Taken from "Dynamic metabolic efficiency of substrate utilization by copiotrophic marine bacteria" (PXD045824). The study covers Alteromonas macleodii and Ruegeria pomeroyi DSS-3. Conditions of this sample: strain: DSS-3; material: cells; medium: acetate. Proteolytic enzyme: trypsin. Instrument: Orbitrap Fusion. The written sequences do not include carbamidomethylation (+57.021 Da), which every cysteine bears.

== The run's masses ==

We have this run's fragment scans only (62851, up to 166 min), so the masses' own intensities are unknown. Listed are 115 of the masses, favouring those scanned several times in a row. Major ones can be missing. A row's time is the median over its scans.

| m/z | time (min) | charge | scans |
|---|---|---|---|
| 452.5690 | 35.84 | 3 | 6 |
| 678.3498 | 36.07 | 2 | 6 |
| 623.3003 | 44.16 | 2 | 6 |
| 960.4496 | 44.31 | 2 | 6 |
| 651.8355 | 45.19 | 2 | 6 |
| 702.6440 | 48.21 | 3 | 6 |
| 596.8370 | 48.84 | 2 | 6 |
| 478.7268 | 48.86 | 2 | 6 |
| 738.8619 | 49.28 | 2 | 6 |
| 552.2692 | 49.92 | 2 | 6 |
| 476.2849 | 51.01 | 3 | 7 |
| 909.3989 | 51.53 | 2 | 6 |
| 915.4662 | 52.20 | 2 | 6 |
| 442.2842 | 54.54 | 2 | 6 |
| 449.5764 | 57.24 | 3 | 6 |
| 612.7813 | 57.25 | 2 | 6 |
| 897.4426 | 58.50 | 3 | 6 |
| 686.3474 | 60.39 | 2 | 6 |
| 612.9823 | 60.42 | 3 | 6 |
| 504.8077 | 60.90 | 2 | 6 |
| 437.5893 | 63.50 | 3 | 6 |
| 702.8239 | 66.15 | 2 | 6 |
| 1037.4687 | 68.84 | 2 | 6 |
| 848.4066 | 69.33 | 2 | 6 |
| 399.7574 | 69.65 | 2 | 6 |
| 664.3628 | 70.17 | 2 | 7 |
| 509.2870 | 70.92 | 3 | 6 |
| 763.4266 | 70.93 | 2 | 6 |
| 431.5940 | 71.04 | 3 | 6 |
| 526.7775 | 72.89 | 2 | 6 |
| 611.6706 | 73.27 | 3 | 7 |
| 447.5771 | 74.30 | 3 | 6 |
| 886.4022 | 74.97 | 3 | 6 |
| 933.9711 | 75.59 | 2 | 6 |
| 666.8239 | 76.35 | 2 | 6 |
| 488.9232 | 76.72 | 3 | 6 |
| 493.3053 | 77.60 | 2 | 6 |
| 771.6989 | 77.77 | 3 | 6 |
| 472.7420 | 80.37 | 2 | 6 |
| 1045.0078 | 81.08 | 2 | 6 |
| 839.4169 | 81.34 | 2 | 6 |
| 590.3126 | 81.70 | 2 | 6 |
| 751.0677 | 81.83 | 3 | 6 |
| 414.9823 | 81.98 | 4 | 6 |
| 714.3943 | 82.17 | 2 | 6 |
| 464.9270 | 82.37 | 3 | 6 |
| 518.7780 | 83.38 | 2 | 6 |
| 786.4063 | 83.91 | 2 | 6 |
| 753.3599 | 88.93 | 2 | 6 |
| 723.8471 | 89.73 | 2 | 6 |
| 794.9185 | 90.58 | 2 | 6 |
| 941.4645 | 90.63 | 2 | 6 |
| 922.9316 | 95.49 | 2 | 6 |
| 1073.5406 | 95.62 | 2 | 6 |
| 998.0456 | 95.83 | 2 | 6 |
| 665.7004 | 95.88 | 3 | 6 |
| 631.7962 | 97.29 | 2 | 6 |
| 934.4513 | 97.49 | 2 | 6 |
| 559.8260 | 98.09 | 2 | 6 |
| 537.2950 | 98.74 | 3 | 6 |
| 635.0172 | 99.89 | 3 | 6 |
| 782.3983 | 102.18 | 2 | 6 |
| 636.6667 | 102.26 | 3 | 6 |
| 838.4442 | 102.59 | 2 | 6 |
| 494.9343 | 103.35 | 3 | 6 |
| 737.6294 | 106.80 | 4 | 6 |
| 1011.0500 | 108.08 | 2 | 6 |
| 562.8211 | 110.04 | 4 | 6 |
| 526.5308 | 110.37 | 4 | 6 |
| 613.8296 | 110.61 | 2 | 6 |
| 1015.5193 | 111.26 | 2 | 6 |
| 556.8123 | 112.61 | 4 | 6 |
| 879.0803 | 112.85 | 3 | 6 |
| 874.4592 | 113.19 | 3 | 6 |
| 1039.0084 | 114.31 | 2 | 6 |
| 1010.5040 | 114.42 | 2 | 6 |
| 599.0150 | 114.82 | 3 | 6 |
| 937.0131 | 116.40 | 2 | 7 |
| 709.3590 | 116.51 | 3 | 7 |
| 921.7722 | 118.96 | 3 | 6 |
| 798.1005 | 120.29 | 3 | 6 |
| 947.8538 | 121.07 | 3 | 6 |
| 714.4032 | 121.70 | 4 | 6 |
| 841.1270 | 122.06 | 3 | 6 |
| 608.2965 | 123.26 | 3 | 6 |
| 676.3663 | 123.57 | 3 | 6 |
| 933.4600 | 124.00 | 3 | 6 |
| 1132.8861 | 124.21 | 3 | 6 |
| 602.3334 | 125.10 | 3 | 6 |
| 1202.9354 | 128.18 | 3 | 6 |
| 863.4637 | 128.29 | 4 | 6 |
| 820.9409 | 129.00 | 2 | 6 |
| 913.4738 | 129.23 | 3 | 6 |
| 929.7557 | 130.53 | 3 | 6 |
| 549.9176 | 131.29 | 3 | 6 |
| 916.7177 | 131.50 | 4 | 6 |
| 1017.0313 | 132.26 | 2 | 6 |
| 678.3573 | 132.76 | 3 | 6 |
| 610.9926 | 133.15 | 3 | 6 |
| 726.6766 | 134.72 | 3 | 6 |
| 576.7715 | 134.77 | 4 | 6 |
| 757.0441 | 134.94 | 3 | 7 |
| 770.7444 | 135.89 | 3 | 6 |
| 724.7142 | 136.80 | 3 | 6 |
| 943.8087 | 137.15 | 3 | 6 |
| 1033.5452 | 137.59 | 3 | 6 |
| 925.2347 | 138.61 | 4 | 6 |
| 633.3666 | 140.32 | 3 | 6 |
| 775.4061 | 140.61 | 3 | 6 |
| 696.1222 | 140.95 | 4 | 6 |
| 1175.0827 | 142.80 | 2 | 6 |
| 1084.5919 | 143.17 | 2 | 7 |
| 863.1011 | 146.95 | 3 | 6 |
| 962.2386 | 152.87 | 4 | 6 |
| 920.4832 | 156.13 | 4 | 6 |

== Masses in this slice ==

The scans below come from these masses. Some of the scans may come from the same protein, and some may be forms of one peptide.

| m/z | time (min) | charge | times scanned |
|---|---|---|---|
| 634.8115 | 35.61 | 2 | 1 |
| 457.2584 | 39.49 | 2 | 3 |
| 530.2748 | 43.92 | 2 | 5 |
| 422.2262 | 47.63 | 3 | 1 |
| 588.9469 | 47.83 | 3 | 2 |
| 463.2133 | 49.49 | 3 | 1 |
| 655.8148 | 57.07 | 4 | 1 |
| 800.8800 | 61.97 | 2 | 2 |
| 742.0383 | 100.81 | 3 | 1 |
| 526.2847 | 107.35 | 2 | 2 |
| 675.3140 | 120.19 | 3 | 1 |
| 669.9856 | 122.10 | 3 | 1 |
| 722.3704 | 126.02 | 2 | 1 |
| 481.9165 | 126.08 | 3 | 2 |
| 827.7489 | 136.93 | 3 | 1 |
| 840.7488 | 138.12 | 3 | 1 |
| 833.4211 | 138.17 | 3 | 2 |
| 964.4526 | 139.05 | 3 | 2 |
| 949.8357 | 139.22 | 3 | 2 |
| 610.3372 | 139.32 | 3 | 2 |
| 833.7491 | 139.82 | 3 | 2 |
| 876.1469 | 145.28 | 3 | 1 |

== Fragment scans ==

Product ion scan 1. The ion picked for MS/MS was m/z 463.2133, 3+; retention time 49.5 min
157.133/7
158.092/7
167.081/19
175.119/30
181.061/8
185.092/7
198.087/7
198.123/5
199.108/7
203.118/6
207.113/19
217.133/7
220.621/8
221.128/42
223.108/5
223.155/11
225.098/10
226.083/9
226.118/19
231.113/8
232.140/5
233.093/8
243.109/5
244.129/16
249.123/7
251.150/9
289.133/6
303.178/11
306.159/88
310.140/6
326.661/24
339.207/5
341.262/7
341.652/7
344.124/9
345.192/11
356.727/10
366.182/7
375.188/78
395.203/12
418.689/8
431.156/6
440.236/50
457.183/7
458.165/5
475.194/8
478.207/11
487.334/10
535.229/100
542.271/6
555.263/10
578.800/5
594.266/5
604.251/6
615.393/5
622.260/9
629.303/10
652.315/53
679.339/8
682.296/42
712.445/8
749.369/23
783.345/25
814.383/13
Proposed peptide: no confident match
Some peaks fit a peptide that may have been co-isolated: QNYSFPPDHGAR (3+), giving 175.119 is y1; 243.109 is b2; 303.178 is y3; 440.236 is y4; 555.263 is y5; 652.315 is y6; 749.369 is y7

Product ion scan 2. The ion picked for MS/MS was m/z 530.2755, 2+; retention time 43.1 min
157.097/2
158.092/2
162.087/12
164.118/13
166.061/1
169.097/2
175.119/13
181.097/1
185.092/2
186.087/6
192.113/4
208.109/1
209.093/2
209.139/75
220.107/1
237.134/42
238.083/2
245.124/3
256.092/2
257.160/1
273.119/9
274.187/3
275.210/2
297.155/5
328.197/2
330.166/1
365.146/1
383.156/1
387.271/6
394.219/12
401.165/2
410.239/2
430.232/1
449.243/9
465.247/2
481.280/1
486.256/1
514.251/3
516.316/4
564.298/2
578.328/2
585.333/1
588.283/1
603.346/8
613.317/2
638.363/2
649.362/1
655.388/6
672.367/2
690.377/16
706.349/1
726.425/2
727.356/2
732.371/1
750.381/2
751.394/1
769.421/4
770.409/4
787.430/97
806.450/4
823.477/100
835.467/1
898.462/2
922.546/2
Proposed peptide: SGQPSSELVR
Estimated confidence: 0.99
Source protein: Phosphoglucosamine mutase (glmM, Q5LTP9)
Ions assigned: 158.092 is y1-17; 175.119 is y1; 245.124 is a3; 256.092 is b3-17; 257.160 is y2-17; 273.119 is b3; 274.187 is y2; 330.166 is int. SEL; 387.271 is y3; 394.219 is y7^2; 401.165 is int. PSSE; 449.243 is y8-18^2; 514.251 is int. PSSEL; 516.316 is y4; 585.333 is y5-18; 603.346 is y5; 613.317 is int. PSSELV; 672.367 is y6-18; 690.377 is y6; 769.421 is y7-18; 770.409 is y7-17; 787.430 is y7; 898.462 is y8-17
Probable co-eluting peptide: HVPAPAQIAR (2+), giving 237.134 is b2; 655.388 is y6; 726.425 is y7; 823.477 is y8; 922.546 is y9

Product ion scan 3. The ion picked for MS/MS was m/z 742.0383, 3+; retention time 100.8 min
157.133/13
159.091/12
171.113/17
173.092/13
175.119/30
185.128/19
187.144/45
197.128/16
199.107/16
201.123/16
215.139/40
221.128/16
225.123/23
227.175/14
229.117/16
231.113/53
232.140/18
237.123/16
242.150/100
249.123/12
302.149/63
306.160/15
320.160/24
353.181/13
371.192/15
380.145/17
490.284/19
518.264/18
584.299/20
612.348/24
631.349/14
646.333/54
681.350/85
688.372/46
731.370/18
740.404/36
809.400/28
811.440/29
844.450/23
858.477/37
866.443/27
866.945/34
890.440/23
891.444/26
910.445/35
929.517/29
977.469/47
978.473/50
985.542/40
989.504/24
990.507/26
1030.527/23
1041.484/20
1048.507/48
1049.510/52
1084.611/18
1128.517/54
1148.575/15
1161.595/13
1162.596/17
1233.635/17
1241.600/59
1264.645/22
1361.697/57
Proposed peptide: LTYDPTATPPHWLLEQEGR
Estimated confidence: 0.99
Source protein: Uncharacterized protein (SPO3627, Q5LMD7)
Ions assigned: 159.091 is immonium W; 175.119 is y1; 187.144 is a2; 197.128 is b2-18; 215.139 is b2; 232.140 is y2; 353.181 is int. LEQ-18; 371.192 is int. LEQ; 380.145 is int. TYD; 584.299 is y9^2; 681.350 is y11^2; 731.370 is y6; 809.400 is y14-17^2; 844.450 is y7; 866.443 is y15^2; 866.945 is y15^2 M+1; 1030.527 is y8; 1264.645 is y10; 1361.697 is y11
Probable co-eluting peptide: FTALASGEVDMLAR (2+), giving 249.123 is b2; 320.160 is b3; 490.284 is y4; 890.440 is y8; 977.469 is y9; 1048.507 is y10; 1161.595 is y11

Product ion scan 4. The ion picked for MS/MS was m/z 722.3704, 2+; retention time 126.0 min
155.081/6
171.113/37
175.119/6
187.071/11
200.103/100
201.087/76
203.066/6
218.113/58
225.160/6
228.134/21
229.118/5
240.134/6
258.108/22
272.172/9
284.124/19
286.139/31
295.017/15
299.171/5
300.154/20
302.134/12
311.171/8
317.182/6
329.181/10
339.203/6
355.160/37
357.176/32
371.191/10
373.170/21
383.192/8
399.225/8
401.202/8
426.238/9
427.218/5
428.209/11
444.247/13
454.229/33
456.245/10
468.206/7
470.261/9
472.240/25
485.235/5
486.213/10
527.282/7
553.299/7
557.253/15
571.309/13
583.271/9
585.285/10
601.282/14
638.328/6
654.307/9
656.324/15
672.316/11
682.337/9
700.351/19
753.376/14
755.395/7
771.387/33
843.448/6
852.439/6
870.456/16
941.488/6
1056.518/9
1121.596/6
Proposed peptide: AVDSVVEAVADAVQA
Estimated confidence: 0.99
Source protein: Phosphoglucosamine mutase (glmM, Q5LTP9)
Ions assigned: 171.113 is b2; 187.071 is int. AD; 200.103 is y2-18; 201.087 is y2-17; 203.066 is int. DS; 218.113 is y2; 228.134 is int. VQ; 229.118 is int. VE; 258.108 is int. ADA; 284.124 is int. VDS-18; 286.139 is b3; 299.171 is y3-18; 300.154 is y3-17; 302.134 is int. VDS; 317.182 is y3; 355.160 is b4-18; 357.176 is int. AVAD; 371.191 is y4-17; 373.170 is b4; 399.225 is int. VVEA; 401.202 is int. VDSV; 444.247 is a5; 454.229 is b5-18; 472.240 is b5; 485.235 is y5-18; 553.299 is b6-18; 557.253 is y6-17; 571.309 is b6; 656.324 is y7-17; 682.337 is b7-18; 700.351 is b7; 753.376 is b8-18; 771.387 is b8; 852.439 is b9-18; 870.456 is b9; 941.488 is b10; 1056.518 is b11

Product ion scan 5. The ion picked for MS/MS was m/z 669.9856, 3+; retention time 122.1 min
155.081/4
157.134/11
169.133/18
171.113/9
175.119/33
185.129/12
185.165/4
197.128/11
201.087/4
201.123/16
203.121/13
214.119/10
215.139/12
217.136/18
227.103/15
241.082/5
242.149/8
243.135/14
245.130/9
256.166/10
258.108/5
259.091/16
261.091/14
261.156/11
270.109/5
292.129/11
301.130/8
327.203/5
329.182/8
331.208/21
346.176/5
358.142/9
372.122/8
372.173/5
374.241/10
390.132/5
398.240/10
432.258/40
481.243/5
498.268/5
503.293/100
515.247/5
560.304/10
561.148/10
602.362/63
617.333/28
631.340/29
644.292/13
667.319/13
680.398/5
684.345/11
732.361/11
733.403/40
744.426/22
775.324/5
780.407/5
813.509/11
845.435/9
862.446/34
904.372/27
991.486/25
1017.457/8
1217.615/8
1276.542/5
Proposed peptide: LSDQAEMEIEEMVATGVR
Estimated confidence: 0.99
Source protein: Phosphoglucosamine mutase (glmM, Q5LTP9)
Ions assigned: 171.113 is int. VA; 175.119 is y1; 201.087 is int. AE; 201.123 is b2; 215.139 is int. EI-28; 241.082 is int. EE-18; 243.135 is int. EI; 259.091 is int. EE; 261.091 is int. EM; 329.182 is int. VATG; 331.208 is y3; 372.122 is int. EME-18; 390.132 is int. EME; 432.258 is y4; 503.293 is y5; 515.247 is b5; 602.362 is y6; 644.292 is b6; 733.403 is y7; 775.324 is b7; 862.446 is y8; 904.372 is b8; 991.486 is y9; 1017.457 is b9

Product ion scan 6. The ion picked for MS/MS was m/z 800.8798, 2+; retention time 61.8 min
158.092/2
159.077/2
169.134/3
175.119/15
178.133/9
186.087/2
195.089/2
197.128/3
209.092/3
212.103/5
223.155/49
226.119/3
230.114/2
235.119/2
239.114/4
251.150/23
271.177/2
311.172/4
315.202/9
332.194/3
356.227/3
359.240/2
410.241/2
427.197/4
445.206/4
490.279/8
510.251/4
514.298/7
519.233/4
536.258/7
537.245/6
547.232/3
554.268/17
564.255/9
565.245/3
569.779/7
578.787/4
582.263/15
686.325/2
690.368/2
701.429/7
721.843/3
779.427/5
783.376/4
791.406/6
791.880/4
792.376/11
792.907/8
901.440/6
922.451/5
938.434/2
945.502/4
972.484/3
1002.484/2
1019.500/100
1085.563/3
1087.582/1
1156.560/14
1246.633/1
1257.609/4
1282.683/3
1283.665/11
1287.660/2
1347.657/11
Proposed peptide: GTANTHPMTAEMALR
Estimated confidence: 0.99
Source protein: Phosphoglucosamine mutase (glmM, Q5LTP9)
Ions assigned: 158.092 is y1-17; 159.077 is b2; 175.119 is y1; 186.087 is int. AN; 212.103 is b3-18; 230.114 is b3; 235.119 is int. HP; 239.114 is int. TH; 271.177 is y2-17; 359.240 is y3; 427.197 is b5-18; 445.206 is b5; 490.279 is y4; 510.251 is y9^2; 547.232 is b11-18^2; 554.268 is a6; 564.255 is b6-18; 569.779 is y10-18^2; 578.787 is y10^2; 582.263 is b6; 686.325 is y12^2; 690.368 is y6; 721.843 is y13^2; 791.406 is y7; 791.880 is precursor-18^2; 792.376 is precursor-17^2; 922.451 is y8; 1002.484 is y9-17; 1019.500 is y9; 1156.560 is y10; 1257.609 is y11
Probable co-eluting peptide: LGTTQREDAITQLR (2+), giving 701.429 is y6; 901.440 is b8; 945.502 is y8; 1085.563 is b10

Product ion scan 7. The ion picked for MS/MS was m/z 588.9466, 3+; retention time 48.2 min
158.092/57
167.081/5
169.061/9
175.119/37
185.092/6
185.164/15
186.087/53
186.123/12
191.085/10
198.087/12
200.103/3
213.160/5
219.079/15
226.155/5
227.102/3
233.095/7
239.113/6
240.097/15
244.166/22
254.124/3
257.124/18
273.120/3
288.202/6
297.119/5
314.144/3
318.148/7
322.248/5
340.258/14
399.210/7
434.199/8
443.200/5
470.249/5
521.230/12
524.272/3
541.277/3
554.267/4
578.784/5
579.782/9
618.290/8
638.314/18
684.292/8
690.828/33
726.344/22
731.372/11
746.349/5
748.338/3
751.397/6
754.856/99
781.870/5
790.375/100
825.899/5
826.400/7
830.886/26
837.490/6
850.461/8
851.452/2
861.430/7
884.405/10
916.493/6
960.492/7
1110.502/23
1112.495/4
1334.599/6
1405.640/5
Proposed peptide: NAAGAGGRPESLYSGSDR
Estimated confidence: 0.99
Source protein: THUMP domain-containing protein (SPOA0322, Q5LKQ9)
Ions assigned: 158.092 is a2; 169.061 is b2-17; 175.119 is y1; 186.087 is b2; 200.103 is int. AAG; 227.102 is int. PE; 239.113 is b3-18; 240.097 is b3-17; 257.124 is b3; 273.120 is y2-17; 297.119 is b4-17; 314.144 is b4; 434.199 is y4; 521.230 is y5; 541.277 is b12^2; 684.292 is y6; 690.828 is y13^2; 726.344 is y14^2; 746.349 is y15-17^2; 754.856 is y15^2; 781.870 is y16-17^2; 790.375 is y16^2; 825.899 is y17^2; 826.400 is y17^2 M+1; 884.405 is y8; 1110.502 is y10

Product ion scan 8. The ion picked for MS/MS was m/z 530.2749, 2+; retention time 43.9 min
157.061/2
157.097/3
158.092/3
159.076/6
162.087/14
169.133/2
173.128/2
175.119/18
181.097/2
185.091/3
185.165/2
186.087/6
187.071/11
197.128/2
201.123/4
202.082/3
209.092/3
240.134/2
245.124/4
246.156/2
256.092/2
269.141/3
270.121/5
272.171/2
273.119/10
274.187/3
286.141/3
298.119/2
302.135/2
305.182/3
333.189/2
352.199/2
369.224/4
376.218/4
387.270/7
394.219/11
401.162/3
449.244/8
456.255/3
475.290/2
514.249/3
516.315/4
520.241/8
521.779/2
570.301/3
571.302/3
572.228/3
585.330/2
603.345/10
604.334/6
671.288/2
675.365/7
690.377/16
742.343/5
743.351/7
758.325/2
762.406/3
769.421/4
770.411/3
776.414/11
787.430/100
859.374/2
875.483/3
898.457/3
Same precursor as scan 2. The peaks in common include scan 2's y1, y2, y3, y4, y5, y6, y7 and y7^2.
Proposed peptide: SGQPSSELVR
Estimated confidence: 0.99
Source protein: Phosphoglucosamine mutase (glmM, Q5LTP9)
Ions assigned: 157.097 is int. PS-28; 158.092 is y1-17; 175.119 is y1; 185.091 is int. PS; 186.087 is int. GQ; 245.124 is a3; 256.092 is b3-17; 273.119 is b3; 274.187 is y2; 387.270 is y3; 394.219 is y7^2; 449.244 is y8-18^2; 514.249 is int. PSSEL; 516.315 is y4; 585.330 is y5-18; 603.345 is y5; 690.377 is y6; 769.421 is y7-18; 787.430 is y7; 898.457 is y8-17
Probable co-eluting peptide: QWGDNSPPR (2+), giving 272.171 is y2; 369.224 is y3; 456.255 is y4; 570.301 is y5; 742.343 is y7

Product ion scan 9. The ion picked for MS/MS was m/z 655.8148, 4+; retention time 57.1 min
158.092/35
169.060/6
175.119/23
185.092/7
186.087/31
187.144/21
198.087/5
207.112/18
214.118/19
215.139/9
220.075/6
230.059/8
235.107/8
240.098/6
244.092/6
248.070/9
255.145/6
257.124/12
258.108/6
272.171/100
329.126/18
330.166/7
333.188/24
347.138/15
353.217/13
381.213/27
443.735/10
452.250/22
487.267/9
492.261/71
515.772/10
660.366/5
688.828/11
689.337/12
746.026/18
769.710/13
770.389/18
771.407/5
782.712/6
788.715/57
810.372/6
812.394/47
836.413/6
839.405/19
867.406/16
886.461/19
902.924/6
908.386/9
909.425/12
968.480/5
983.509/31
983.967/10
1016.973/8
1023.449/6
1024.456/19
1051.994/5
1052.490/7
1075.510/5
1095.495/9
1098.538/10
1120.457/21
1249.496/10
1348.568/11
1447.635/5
Relative to scan 7, this peptide measures about 855.41 Da heavier. The peaks in common include that scan's b2, b3 and y1.
Proposed peptide: NAAGAGGRPESLYSGSDRNAGAIDASR
Estimated confidence: 0.90
Source protein: THUMP domain-containing protein (SPOA0322, Q5LKQ9)
Ions assigned: 158.092 is a2; 169.060 is b2-17; 175.119 is y1; 186.087 is b2; 240.098 is b3-17; 257.124 is b3; 330.166 is int. ESL; 333.188 is y3; 515.772 is y10^2; 688.828 is y14^2; 746.026 is y22^3; 769.710 is y23^3; 788.715 is y24^3; 812.394 is y25^3

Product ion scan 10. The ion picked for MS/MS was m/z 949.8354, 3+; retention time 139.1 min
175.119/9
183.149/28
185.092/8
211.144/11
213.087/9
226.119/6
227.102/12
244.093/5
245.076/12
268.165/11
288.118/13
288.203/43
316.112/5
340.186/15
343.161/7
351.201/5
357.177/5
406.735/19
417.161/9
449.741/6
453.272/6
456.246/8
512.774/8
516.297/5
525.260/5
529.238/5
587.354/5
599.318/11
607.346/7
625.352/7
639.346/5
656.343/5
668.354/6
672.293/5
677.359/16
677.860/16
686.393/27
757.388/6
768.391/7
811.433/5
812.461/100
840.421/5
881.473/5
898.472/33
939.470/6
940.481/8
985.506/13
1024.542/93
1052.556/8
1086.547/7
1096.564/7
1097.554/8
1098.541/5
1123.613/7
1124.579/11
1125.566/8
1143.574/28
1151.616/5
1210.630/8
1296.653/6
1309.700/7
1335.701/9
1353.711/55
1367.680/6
Proposed peptide: TAPEILWELGADVVPIGTSPDGLNINR
Estimated confidence: 0.90
Source protein: Phosphoglucosamine mutase (glmM, Q5LTP9)
Ions assigned: 175.119 is y1; 244.093 is int. GAD; 268.165 is int. PIG; 340.186 is int. PEI; 357.177 is int. LGAD; 449.741 is y8^2; 453.272 is int. PEIL; 456.246 is int. PIGTS; 607.346 is b6-18; 625.352 is b6; 639.346 is int. PEILW; 668.354 is y13-18^2; 677.359 is y13^2; 677.860 is y13^2 M+1; 686.393 is y6; 768.391 is int. PEILWE; 811.433 is b7; 898.472 is y8; 940.481 is b8; 985.506 is y9; 1086.547 is y10; 1125.566 is y11-18; 1143.574 is y11; 1296.653 is b12; 1335.701 is y13-18; 1353.711 is y13
Probable co-eluting peptide: SAPSFGPIGPWLVTADEVPDPQALDLR (3+), giving 288.203 is y2; 343.161 is b4; 587.354 is y5; 757.388 is b8; 812.461 is y7; 1024.542 is y9; 1123.613 is y10; 1210.630 is b12; 1309.700 is b13; 1367.680 is y12

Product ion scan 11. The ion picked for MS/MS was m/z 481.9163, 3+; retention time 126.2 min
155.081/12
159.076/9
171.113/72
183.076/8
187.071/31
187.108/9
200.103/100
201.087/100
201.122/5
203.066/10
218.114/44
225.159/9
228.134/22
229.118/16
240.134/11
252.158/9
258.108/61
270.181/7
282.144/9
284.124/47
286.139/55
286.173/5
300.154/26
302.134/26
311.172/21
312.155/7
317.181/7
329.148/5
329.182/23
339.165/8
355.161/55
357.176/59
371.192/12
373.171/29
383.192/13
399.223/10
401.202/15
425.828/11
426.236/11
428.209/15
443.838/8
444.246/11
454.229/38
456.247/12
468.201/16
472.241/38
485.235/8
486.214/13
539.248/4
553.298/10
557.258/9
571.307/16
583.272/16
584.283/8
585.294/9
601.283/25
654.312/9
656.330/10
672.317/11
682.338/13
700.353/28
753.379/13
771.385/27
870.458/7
Same neutral mass as scan 4, at another charge and at about the same time. Recurring here: scan 4's b4, b5, b6, b7, b8, b9, y2 and y3.
Proposed peptide: AVDSVVEAVADAVQA
Estimated confidence: 0.99
Source protein: Phosphoglucosamine mutase (glmM, Q5LTP9)
Ions assigned: 159.076 is int. AD-28; 171.113 is b2; 187.071 is int. AD; 187.108 is int. SV; 200.103 is y2-18; 201.087 is y2-17; 201.122 is int. VE-28; 203.066 is int. DS; 218.114 is y2; 228.134 is int. VQ; 229.118 is int. VE; 258.108 is int. ADA; 284.124 is int. VDS-18; 286.139 is b3; 300.154 is y3-17; 302.134 is int. VDS; 317.181 is y3; 355.161 is b4-18; 357.176 is int. AVAD; 371.192 is y4-17; 373.171 is b4; 399.223 is int. VVEA; 401.202 is int. VDSV; 444.246 is a5; 454.229 is b5-18; 472.241 is b5; 485.235 is y5-18; 486.214 is y5-17; 553.298 is b6-18; 557.258 is y6-17; 571.307 is b6; 656.330 is y7-17; 682.338 is b7-18; 700.353 is b7; 753.379 is b8-18; 771.385 is b8; 870.458 is b9

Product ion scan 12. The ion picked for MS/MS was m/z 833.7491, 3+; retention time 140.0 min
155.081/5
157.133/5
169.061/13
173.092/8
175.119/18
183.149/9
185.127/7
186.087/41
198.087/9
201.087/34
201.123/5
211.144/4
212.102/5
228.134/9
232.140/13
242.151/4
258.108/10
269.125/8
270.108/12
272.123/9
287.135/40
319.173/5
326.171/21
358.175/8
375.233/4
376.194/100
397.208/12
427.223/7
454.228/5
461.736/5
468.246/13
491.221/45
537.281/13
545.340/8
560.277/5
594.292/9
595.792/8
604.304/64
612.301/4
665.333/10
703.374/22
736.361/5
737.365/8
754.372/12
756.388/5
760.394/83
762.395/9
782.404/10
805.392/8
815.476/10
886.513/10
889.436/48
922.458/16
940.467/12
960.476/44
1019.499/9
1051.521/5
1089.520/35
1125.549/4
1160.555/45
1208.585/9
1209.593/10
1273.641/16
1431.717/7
Proposed peptide: GQTPLDAASVQSAIAEAEGVLN(deam)GSGR
Estimated confidence: 0.99
Source protein: Phosphoglucosamine mutase (glmM, Q5LTP9)
Ions assigned: 157.133 is int. AI-28; 169.061 is b2-17; 173.092 is int. AE-28; 175.119 is y1; 183.149 is int. PL-28; 185.127 is int. AI; 186.087 is b2; 201.087 is int. AE; 211.144 is int. PL; 228.134 is int. VQ; 232.140 is y2; 258.108 is int. DAA; 269.125 is b3-18; 270.108 is b3-17; 272.123 is int. AEA; 287.135 is b3; 319.173 is y3; 326.171 is int. PLD; 376.194 is y4; 397.208 is int. PLDA; 468.246 is int. PLDAA; 491.221 is y5; 594.292 is b6-18; 604.304 is y6; 612.301 is b6; 665.333 is b7-18; 703.374 is y7; 736.361 is b8-18; 754.372 is b8; 760.394 is y8; 889.436 is y9; 922.458 is b10-18; 940.467 is b10; 960.476 is y10; 1089.520 is y11; 1160.555 is y12; 1208.585 is b13-18; 1209.593 is b13-18 M+1; 1273.641 is y13; 1431.717 is y15

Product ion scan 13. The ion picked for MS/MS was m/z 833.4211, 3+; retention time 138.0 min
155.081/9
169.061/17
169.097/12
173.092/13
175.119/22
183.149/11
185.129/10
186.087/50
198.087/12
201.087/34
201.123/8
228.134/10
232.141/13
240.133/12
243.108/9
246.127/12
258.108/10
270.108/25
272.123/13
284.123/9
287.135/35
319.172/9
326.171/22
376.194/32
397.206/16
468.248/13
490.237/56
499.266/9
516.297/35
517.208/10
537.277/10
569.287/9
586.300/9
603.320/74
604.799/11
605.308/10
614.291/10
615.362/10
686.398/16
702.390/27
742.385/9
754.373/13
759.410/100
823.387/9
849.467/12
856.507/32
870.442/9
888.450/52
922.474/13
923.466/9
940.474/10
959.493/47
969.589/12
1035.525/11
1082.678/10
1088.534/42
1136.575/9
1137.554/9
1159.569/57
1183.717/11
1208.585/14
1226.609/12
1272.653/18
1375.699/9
Relative to scan 12, the neutral mass is about 0.98 Da lighter. Shared peaks include scan 12's b2, b3, b8, b10, y1, y2, y3 and y4. Moved by the same mass: that scan's y5 to 490.237, y6 to 603.320, y7 to 702.390, y8 to 759.410, y9 to 888.450.
Proposed peptide: GQTPLDAASVQSAIAEAEGVLNGSGR
Estimated confidence: 0.99
Source protein: Phosphoglucosamine mutase (glmM, Q5LTP9)
Ions assigned: 169.061 is b2-17; 173.092 is int. AE-28; 175.119 is y1; 185.129 is int. AI; 186.087 is b2; 201.087 is int. AE; 228.134 is int. VQ; 232.141 is y2; 258.108 is int. DAA; 270.108 is b3-17; 272.123 is int. AEA; 287.135 is b3; 319.172 is y3; 326.171 is int. PLD; 376.194 is y4; 397.206 is int. PLDA; 468.248 is int. PLDAA; 490.237 is y5; 586.300 is y6-17; 603.320 is y6; 702.390 is y7; 742.385 is y8-17; 754.373 is b8; 759.410 is y8; 823.387 is b9-18; 870.442 is y9-18; 888.450 is y9; 940.474 is b10; 959.493 is y10; 1088.534 is y11; 1137.554 is b12-18; 1159.569 is y12; 1208.585 is b13-18; 1226.609 is b13; 1272.653 is y13

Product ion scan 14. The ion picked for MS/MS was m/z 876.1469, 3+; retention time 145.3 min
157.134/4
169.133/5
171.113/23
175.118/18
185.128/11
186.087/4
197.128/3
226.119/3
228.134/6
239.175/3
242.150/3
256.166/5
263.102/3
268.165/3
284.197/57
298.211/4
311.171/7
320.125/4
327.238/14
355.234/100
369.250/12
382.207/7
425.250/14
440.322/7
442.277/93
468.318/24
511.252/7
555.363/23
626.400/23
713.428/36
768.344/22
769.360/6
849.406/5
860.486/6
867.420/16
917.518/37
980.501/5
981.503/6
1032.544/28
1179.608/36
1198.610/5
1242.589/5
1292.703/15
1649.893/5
Proposed peptide: AVLAIPVNAEGAEVLFDGFSALPGLR
Estimated confidence: 0.99
Source protein: Uncharacterized protein (SPO3627, Q5LMD7)
Ions assigned: 157.134 is int. LA-28; 169.133 is int. PV-28; 171.113 is b2; 175.118 is y1; 185.128 is int. LA; 186.087 is int. NA; 197.128 is int. PV; 263.102 is int. FD; 268.165 is int. LPG; 284.197 is b3; 298.211 is int. LAI; 311.171 is int. PVN; 320.125 is int. FDG; 327.238 is a4; 355.234 is b4; 382.207 is int. PVNA; 425.250 is y4-17; 440.322 is a5; 442.277 is y4; 468.318 is b5; 511.252 is int. PVNAE; 555.363 is y5; 626.400 is y6; 713.428 is y7; 860.486 is y8; 917.518 is y9; 1032.544 is y10; 1179.608 is y11; 1292.703 is y12

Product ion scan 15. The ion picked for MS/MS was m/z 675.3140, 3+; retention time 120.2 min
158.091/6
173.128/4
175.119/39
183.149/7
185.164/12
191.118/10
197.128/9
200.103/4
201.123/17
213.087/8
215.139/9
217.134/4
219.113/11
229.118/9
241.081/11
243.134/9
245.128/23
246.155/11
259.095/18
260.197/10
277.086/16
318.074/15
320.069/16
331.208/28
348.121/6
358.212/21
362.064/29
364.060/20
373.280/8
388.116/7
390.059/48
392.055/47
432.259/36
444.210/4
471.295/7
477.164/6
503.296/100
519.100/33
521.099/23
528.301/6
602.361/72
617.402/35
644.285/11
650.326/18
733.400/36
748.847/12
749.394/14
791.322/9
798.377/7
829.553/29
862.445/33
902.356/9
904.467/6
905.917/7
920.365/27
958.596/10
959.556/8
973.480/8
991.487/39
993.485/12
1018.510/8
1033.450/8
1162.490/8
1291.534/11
Relative to scan 5, the neutral mass is about 15.99 Da heavier. The peaks in common include that scan's y1, y3, y4, y5, y6, y7, y8 and y9. Shifted by that mass: scan 5's b7 to 791.322, b8 to 920.365, b9 to 1033.450.
Proposed peptide: LSDQAEM(ox)EIEEMVATGVR
Estimated confidence: 0.99
Source protein: Phosphoglucosamine mutase (glmM, Q5LTP9)
Ions assigned: 158.091 is y1-17; 173.128 is a2; 175.119 is y1; 200.103 is int. QA; 201.123 is b2; 215.139 is int. EI-28; 243.134 is int. EI; 277.086 is int. EM(ox); 331.208 is y3; 348.121 is int. AEM(ox); 432.259 is y4; 444.210 is b4; 477.164 is int. AEM(ox)E; 503.296 is y5; 602.361 is y6; 644.285 is b6; 733.400 is y7; 791.322 is b7; 862.445 is y8; 902.356 is b8-18; 920.365 is b8; 973.480 is y9-18; 991.487 is y9; 1033.450 is b9; 1162.490 is b10; 1291.534 is b11

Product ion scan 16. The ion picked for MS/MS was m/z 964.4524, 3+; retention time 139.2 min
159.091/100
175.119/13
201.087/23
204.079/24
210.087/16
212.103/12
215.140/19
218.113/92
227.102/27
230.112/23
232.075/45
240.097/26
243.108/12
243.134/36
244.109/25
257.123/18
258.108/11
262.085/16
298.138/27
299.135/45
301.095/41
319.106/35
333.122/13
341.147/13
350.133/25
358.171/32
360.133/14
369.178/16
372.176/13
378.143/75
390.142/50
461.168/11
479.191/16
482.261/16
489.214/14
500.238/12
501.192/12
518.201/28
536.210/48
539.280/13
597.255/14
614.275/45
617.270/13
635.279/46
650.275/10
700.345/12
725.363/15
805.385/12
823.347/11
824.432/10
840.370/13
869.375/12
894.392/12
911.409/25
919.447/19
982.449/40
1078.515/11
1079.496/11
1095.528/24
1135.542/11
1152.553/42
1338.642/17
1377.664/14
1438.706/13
Proposed peptide: IEEQNPEAALGWVTQQYEGLVGTCAQ
Estimated confidence: 0.99
Source protein: CvpA family protein (SPO2675, Q5LQ21)
Ions assigned: 159.091 is immonium W; 201.087 is y2-17; 204.079 is int. CA-28; 212.103 is int. NP; 215.140 is a2; 218.113 is y2; 227.102 is int. PE; 230.112 is int. TQ; 232.075 is int. CA; 240.097 is int. EQ-18; 243.108 is int. QN; 243.134 is b2; 244.109 is int. GW; 257.123 is int. QQ; 258.108 is int. EQ; 262.085 is int. TC; 298.138 is int. PEA; 301.095 is int. GTC-18; 319.106 is int. GTC; 333.122 is int. TCA; 341.147 is int. NPE; 350.133 is int. YEG; 358.171 is int. TQQ; 360.133 is y3-18; 369.178 is int. PEAA; 372.176 is b3; 378.143 is y3; 390.142 is int. GTCA; 479.191 is y4; 482.261 is int. PEAAL; 500.238 is b4; 501.192 is int. EEQN; 518.201 is y5-18; 536.210 is y5; 539.280 is int. PEAALG; 597.255 is b5-17; 614.275 is b5; 617.270 is y6-18; 635.279 is y6; 805.385 is y8; 823.347 is b7-17; 840.370 is b7; 894.392 is b8-17; 911.409 is b8; 982.449 is b9; 1078.515 is b10-17; 1095.528 is b10; 1152.553 is b11; 1338.642 is b12

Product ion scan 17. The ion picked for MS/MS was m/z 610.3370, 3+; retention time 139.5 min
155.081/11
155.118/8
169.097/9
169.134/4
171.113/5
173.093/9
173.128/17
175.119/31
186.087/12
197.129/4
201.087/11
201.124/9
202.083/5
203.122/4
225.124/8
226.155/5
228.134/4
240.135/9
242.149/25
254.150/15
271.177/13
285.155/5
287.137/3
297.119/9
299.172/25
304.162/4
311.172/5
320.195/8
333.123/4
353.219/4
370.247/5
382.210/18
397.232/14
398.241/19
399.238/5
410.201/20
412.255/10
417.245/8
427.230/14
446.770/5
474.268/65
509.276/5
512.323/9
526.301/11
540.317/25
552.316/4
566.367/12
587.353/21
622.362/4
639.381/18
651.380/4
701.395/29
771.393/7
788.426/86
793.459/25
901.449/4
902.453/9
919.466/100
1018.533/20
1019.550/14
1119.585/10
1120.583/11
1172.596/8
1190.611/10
Proposed peptide: LQGGALVATVMSNLGLER
Estimated confidence: 0.99
Source protein: Phosphoglucosamine mutase (glmM, Q5LTP9)
Ions assigned: 155.081 is int. AT-18; 171.113 is int. VA; 173.093 is int. AT; 173.128 is int. TV-28; 175.119 is y1; 186.087 is int. QG; 201.124 is int. TV; 202.083 is int. SN; 225.124 is b2-17; 228.134 is int. NL; 242.149 is b2; 271.177 is a3; 285.155 is int. NLG; 287.137 is y2-17; 299.172 is b3; 304.162 is y2; 333.123 is int. MSN; 398.241 is int. NLGL; 399.238 is y3-18; 410.201 is b5-17; 417.245 is y3; 427.230 is b5; 474.268 is y4; 512.323 is a6; 540.317 is b6; 587.353 is y5; 622.362 is b7-17; 639.381 is b7; 701.395 is y6; 771.393 is y7-17; 788.426 is y7; 793.459 is b9-18; 901.449 is y8-18; 919.466 is y8; 1018.533 is y9; 1119.585 is y10; 1120.583 is y10 M+1; 1190.611 is y11

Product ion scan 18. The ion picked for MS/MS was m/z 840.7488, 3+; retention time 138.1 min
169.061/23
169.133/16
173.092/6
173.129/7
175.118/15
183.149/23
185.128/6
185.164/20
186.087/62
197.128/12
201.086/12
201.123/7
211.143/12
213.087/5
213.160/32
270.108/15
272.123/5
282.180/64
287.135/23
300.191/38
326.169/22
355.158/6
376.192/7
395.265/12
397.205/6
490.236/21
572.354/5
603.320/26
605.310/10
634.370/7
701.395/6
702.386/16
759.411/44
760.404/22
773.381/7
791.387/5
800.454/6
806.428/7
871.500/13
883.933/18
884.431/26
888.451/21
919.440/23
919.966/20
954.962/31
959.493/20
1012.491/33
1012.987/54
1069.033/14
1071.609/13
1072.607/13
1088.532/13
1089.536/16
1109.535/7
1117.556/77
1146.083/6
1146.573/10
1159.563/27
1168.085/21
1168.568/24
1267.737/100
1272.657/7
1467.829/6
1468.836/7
Proposed peptide: unassigned

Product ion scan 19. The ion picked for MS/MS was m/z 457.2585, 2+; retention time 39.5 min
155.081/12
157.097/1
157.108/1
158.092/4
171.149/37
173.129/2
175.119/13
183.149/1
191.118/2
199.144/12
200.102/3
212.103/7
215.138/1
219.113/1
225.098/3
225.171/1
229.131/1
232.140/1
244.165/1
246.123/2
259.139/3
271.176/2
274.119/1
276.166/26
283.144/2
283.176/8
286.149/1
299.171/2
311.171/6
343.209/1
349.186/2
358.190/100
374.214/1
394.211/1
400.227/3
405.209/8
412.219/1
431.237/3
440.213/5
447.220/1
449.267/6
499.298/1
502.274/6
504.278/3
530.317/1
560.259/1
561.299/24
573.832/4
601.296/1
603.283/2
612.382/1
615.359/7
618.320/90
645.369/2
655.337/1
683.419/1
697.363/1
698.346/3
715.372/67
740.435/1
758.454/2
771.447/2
Proposed peptide: VVPGGVETR
Estimated confidence: 0.99
Source protein: THUMP domain-containing protein (SPOA0322, Q5LKQ9)
Ions assigned: 155.081 is int. PG; 157.097 is int. GV; 157.108 is y1-18; 158.092 is y1-17; 171.149 is a2; 175.119 is y1; 199.144 is b2; 212.103 is int. PGG; 259.139 is y2-17; 276.166 is y2; 311.171 is int. VPGG; 349.186 is y7-18^2; 358.190 is y7^2; 405.209 is y3; 440.213 is int. PGGVE; 504.278 is y4; 561.299 is y5; 601.296 is y6-17; 618.320 is y6; 697.363 is y7-18; 698.346 is y7-17; 715.372 is y7

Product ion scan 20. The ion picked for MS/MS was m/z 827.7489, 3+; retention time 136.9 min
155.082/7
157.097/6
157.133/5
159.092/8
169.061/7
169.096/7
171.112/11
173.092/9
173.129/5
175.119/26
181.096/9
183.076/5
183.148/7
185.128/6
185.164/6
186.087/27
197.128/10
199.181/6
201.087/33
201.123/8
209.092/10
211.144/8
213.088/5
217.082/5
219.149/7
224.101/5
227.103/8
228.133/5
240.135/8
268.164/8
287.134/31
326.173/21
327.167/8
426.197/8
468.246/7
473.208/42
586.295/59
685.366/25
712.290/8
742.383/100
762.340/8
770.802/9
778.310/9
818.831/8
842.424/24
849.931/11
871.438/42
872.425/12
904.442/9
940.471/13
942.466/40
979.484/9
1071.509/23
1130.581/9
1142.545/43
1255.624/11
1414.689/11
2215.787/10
Compared with scan 13, the neutral mass is about 17.02 Da lighter. Recurring here: scan 13's b2, b3, b10 and y1. Shifted by that mass: scan 13's y5 to 473.208, y6 to 586.295, y7 to 685.366, y8 to 742.383, y9 to 871.438.
Proposed peptide: GQTPLDAASVQSAIAEAEGVLN(-nh3)GSGR
Estimated confidence: 0.70
Source protein: Phosphoglucosamine mutase (glmM, Q5LTP9), if the peptide is right
Ions assigned: 157.097 is int. GV; 157.133 is int. AI-28; 169.061 is b2-17; 173.092 is int. AE-28; 175.119 is y1; 183.076 is int. AE-18; 183.148 is int. PL-28; 185.128 is int. AI; 186.087 is b2; 201.087 is int. AE; 211.144 is int. PL; 228.133 is int. VQ; 287.134 is b3; 326.173 is int. PLD; 327.167 is int. QTP; 468.246 is int. PLDAA; 473.208 is y5; 586.295 is y6; 685.366 is y7; 742.383 is y8; 871.438 is y9; 940.471 is b10; 942.466 is y10; 1071.509 is y11; 1142.545 is y12; 1255.624 is y13

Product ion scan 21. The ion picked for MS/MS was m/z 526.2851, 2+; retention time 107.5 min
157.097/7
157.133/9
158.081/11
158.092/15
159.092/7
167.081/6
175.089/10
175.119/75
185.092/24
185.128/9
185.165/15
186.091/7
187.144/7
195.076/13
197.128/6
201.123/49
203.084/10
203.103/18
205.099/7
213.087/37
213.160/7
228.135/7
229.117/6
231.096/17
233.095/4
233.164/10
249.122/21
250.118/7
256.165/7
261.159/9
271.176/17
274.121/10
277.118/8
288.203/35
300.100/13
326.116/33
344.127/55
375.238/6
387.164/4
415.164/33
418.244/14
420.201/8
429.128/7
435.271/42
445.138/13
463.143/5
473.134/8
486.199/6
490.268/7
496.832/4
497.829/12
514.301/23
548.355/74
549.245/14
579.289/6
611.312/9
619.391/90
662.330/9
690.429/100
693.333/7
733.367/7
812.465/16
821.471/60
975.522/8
Proposed peptide: ETMAALFLR
Estimated confidence: 0.99
Source protein: THUMP domain-containing protein (SPOA0322, Q5LKQ9)
Ions assigned: 157.133 is int. AL-28; 158.092 is y1-17; 175.089 is int. MA-28; 175.119 is y1; 185.128 is int. AL; 203.084 is int. MA; 203.103 is a2; 205.099 is int. TM-28; 213.087 is b2-18; 231.096 is b2; 233.095 is int. TM; 233.164 is int. LF-28; 256.165 is int. AAL; 261.159 is int. LF; 271.176 is y2-17; 274.121 is int. MAA; 288.203 is y2; 344.127 is b3-18; 415.164 is b4-18; 418.244 is y3-17; 435.271 is y3; 486.199 is b5-18; 548.355 is y4; 619.391 is y5; 690.429 is y6; 821.471 is y7

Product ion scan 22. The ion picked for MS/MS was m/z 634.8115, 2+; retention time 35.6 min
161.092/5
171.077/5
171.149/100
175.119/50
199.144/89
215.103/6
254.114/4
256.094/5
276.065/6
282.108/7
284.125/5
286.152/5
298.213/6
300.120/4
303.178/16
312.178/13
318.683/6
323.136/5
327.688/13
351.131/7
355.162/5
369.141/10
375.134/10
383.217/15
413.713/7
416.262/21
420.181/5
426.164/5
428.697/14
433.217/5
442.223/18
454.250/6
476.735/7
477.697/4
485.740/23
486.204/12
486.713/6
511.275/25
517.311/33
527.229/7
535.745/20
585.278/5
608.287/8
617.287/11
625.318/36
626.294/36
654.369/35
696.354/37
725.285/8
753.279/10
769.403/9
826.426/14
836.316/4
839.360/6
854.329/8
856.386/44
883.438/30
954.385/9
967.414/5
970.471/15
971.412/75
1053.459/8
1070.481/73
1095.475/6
Proposed peptide: VVVDCANGAAHR
Estimated confidence: 0.99
Source protein: Phosphoglucosamine mutase (glmM, Q5LTP9)
Ions assigned: 171.149 is a2; 175.119 is y1; 199.144 is b2; 215.103 is int. VD; 276.065 is int. DC; 298.213 is b3; 312.178 is y2; 375.134 is int. VDC; 383.217 is y3; 420.181 is y8-17^2; 428.697 is y8^2; 454.250 is y4; 477.697 is y9-17^2; 511.275 is y5; 527.229 is y10-17^2; 535.745 is y10^2; 585.278 is y11^2; 608.287 is y6-17; 625.318 is y6; 626.294 is precursor-17^2; 696.354 is y7; 839.360 is y8-17; 856.386 is y8; 954.385 is y9-17; 971.412 is y9; 1053.459 is y10-17; 1070.481 is y10

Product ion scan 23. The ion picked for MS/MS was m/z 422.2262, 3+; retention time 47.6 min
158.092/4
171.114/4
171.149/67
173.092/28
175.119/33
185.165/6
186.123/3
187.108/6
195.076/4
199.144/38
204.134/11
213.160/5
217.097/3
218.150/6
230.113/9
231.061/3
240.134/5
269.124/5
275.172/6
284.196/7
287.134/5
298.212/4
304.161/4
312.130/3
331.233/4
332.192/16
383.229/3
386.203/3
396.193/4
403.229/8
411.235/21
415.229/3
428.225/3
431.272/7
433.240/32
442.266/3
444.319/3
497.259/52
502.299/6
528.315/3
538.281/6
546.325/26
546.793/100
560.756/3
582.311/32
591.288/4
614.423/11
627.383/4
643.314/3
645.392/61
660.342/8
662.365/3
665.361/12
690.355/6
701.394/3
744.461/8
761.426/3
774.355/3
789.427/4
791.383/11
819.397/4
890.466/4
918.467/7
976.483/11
Proposed peptide: TAVGDRYVVER
Estimated confidence: 0.99
Source protein: Phosphoglucosamine mutase (glmM, Q5LTP9)
Ions assigned: 158.092 is y1-17; 171.114 is int. AV; 173.092 is b2; 175.119 is y1; 287.134 is y2-17; 304.161 is y2; 386.203 is y3-17; 403.229 is y3; 411.235 is y6^2; 428.225 is int. VGDR; 497.259 is y8^2; 502.299 is y4; 538.281 is y9-17^2; 546.793 is y9^2; 582.311 is y10^2; 665.361 is y5; 976.483 is y8-17
Probable co-eluting peptide: VVVLTGAGK (2+), giving 199.144 is b2; 204.134 is y2; 275.172 is y3; 298.212 is b3; 332.192 is y4; 433.240 is y5; 546.325 is y6; 645.392 is y7; 744.461 is y8

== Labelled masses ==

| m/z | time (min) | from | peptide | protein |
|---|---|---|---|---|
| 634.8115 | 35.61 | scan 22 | VVVDCANGAAHR | glmM |
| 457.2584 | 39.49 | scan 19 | VVPGGVETR | THUMP domain-containing protein (Q5LKQ9) |
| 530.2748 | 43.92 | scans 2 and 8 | SGQPSSELVR | glmM |
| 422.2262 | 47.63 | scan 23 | TAVGDRYVVER | glmM |
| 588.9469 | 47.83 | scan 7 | NAAGAGGRPESLYSGSDR | THUMP domain-containing protein (Q5LKQ9) |
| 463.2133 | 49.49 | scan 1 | no label | - |
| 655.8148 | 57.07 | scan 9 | NAAGAGGRPESLYSGSDRNAGAIDASR | THUMP domain-containing protein (Q5LKQ9) |
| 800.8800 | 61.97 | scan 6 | GTANTHPMTAEMALR | glmM |
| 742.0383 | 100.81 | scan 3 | LTYDPTATPPHWLLEQEGR | Uncharacterized protein (Q5LMD7) |
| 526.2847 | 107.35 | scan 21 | ETMAALFLR | THUMP domain-containing protein (Q5LKQ9) |
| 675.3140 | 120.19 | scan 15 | LSDQAEM(ox)EIEEMVATGVR | glmM |
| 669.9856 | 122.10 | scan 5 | LSDQAEMEIEEMVATGVR | glmM |
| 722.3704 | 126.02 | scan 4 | AVDSVVEAVADAVQA | glmM |
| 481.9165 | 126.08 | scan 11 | AVDSVVEAVADAVQA | glmM |
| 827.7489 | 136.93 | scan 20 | GQTPLDAASVQSAIAEAEGVLN(-nh3)GSGR (uncertain) | glmM, if the peptide is right |
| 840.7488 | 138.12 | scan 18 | no label | - |
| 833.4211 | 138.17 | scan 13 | GQTPLDAASVQSAIAEAEGVLNGSGR | glmM |
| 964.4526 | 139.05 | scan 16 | IEEQNPEAALGWVTQQYEGLVGTCAQ | CvpA family protein (Q5LQ21) |
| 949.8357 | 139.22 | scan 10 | TAPEILWELGADVVPIGTSPDGLNINR | glmM |
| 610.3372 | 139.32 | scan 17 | LQGGALVATVMSNLGLER | glmM |
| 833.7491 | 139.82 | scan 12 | GQTPLDAASVQSAIAEAEGVLN(deam)GSGR | glmM |
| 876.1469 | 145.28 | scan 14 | AVLAIPVNAEGAEVLFDGFSALPGLR | Uncharacterized protein (Q5LMD7) |

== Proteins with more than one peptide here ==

- Scans 2, 4, 5, 6, 8, 10, 11, 12, 13, 15, 17, 22 and 23: 9 peptides of Phosphoglucosamine mutase (glmM, Q5LTP9). These scans cover residues 12-26, 121-138, 177-215, 276-293, 305-315, 356-365, 382-407 and 434-448 of its 448 residues. Scan 20 may belong here too.
- Scans 3 and 14: 2 peptides of Uncharacterized protein (SPO3627, Q5LMD7). These scans cover residues 99-143 of its 175 residues.
- Scans 7, 9, 19 and 21: 4 peptides of THUMP domain-containing protein (SPOA0322, Q5LKQ9). These scans cover residues 35-43, 173-181 and 238-264 of its 372 residues.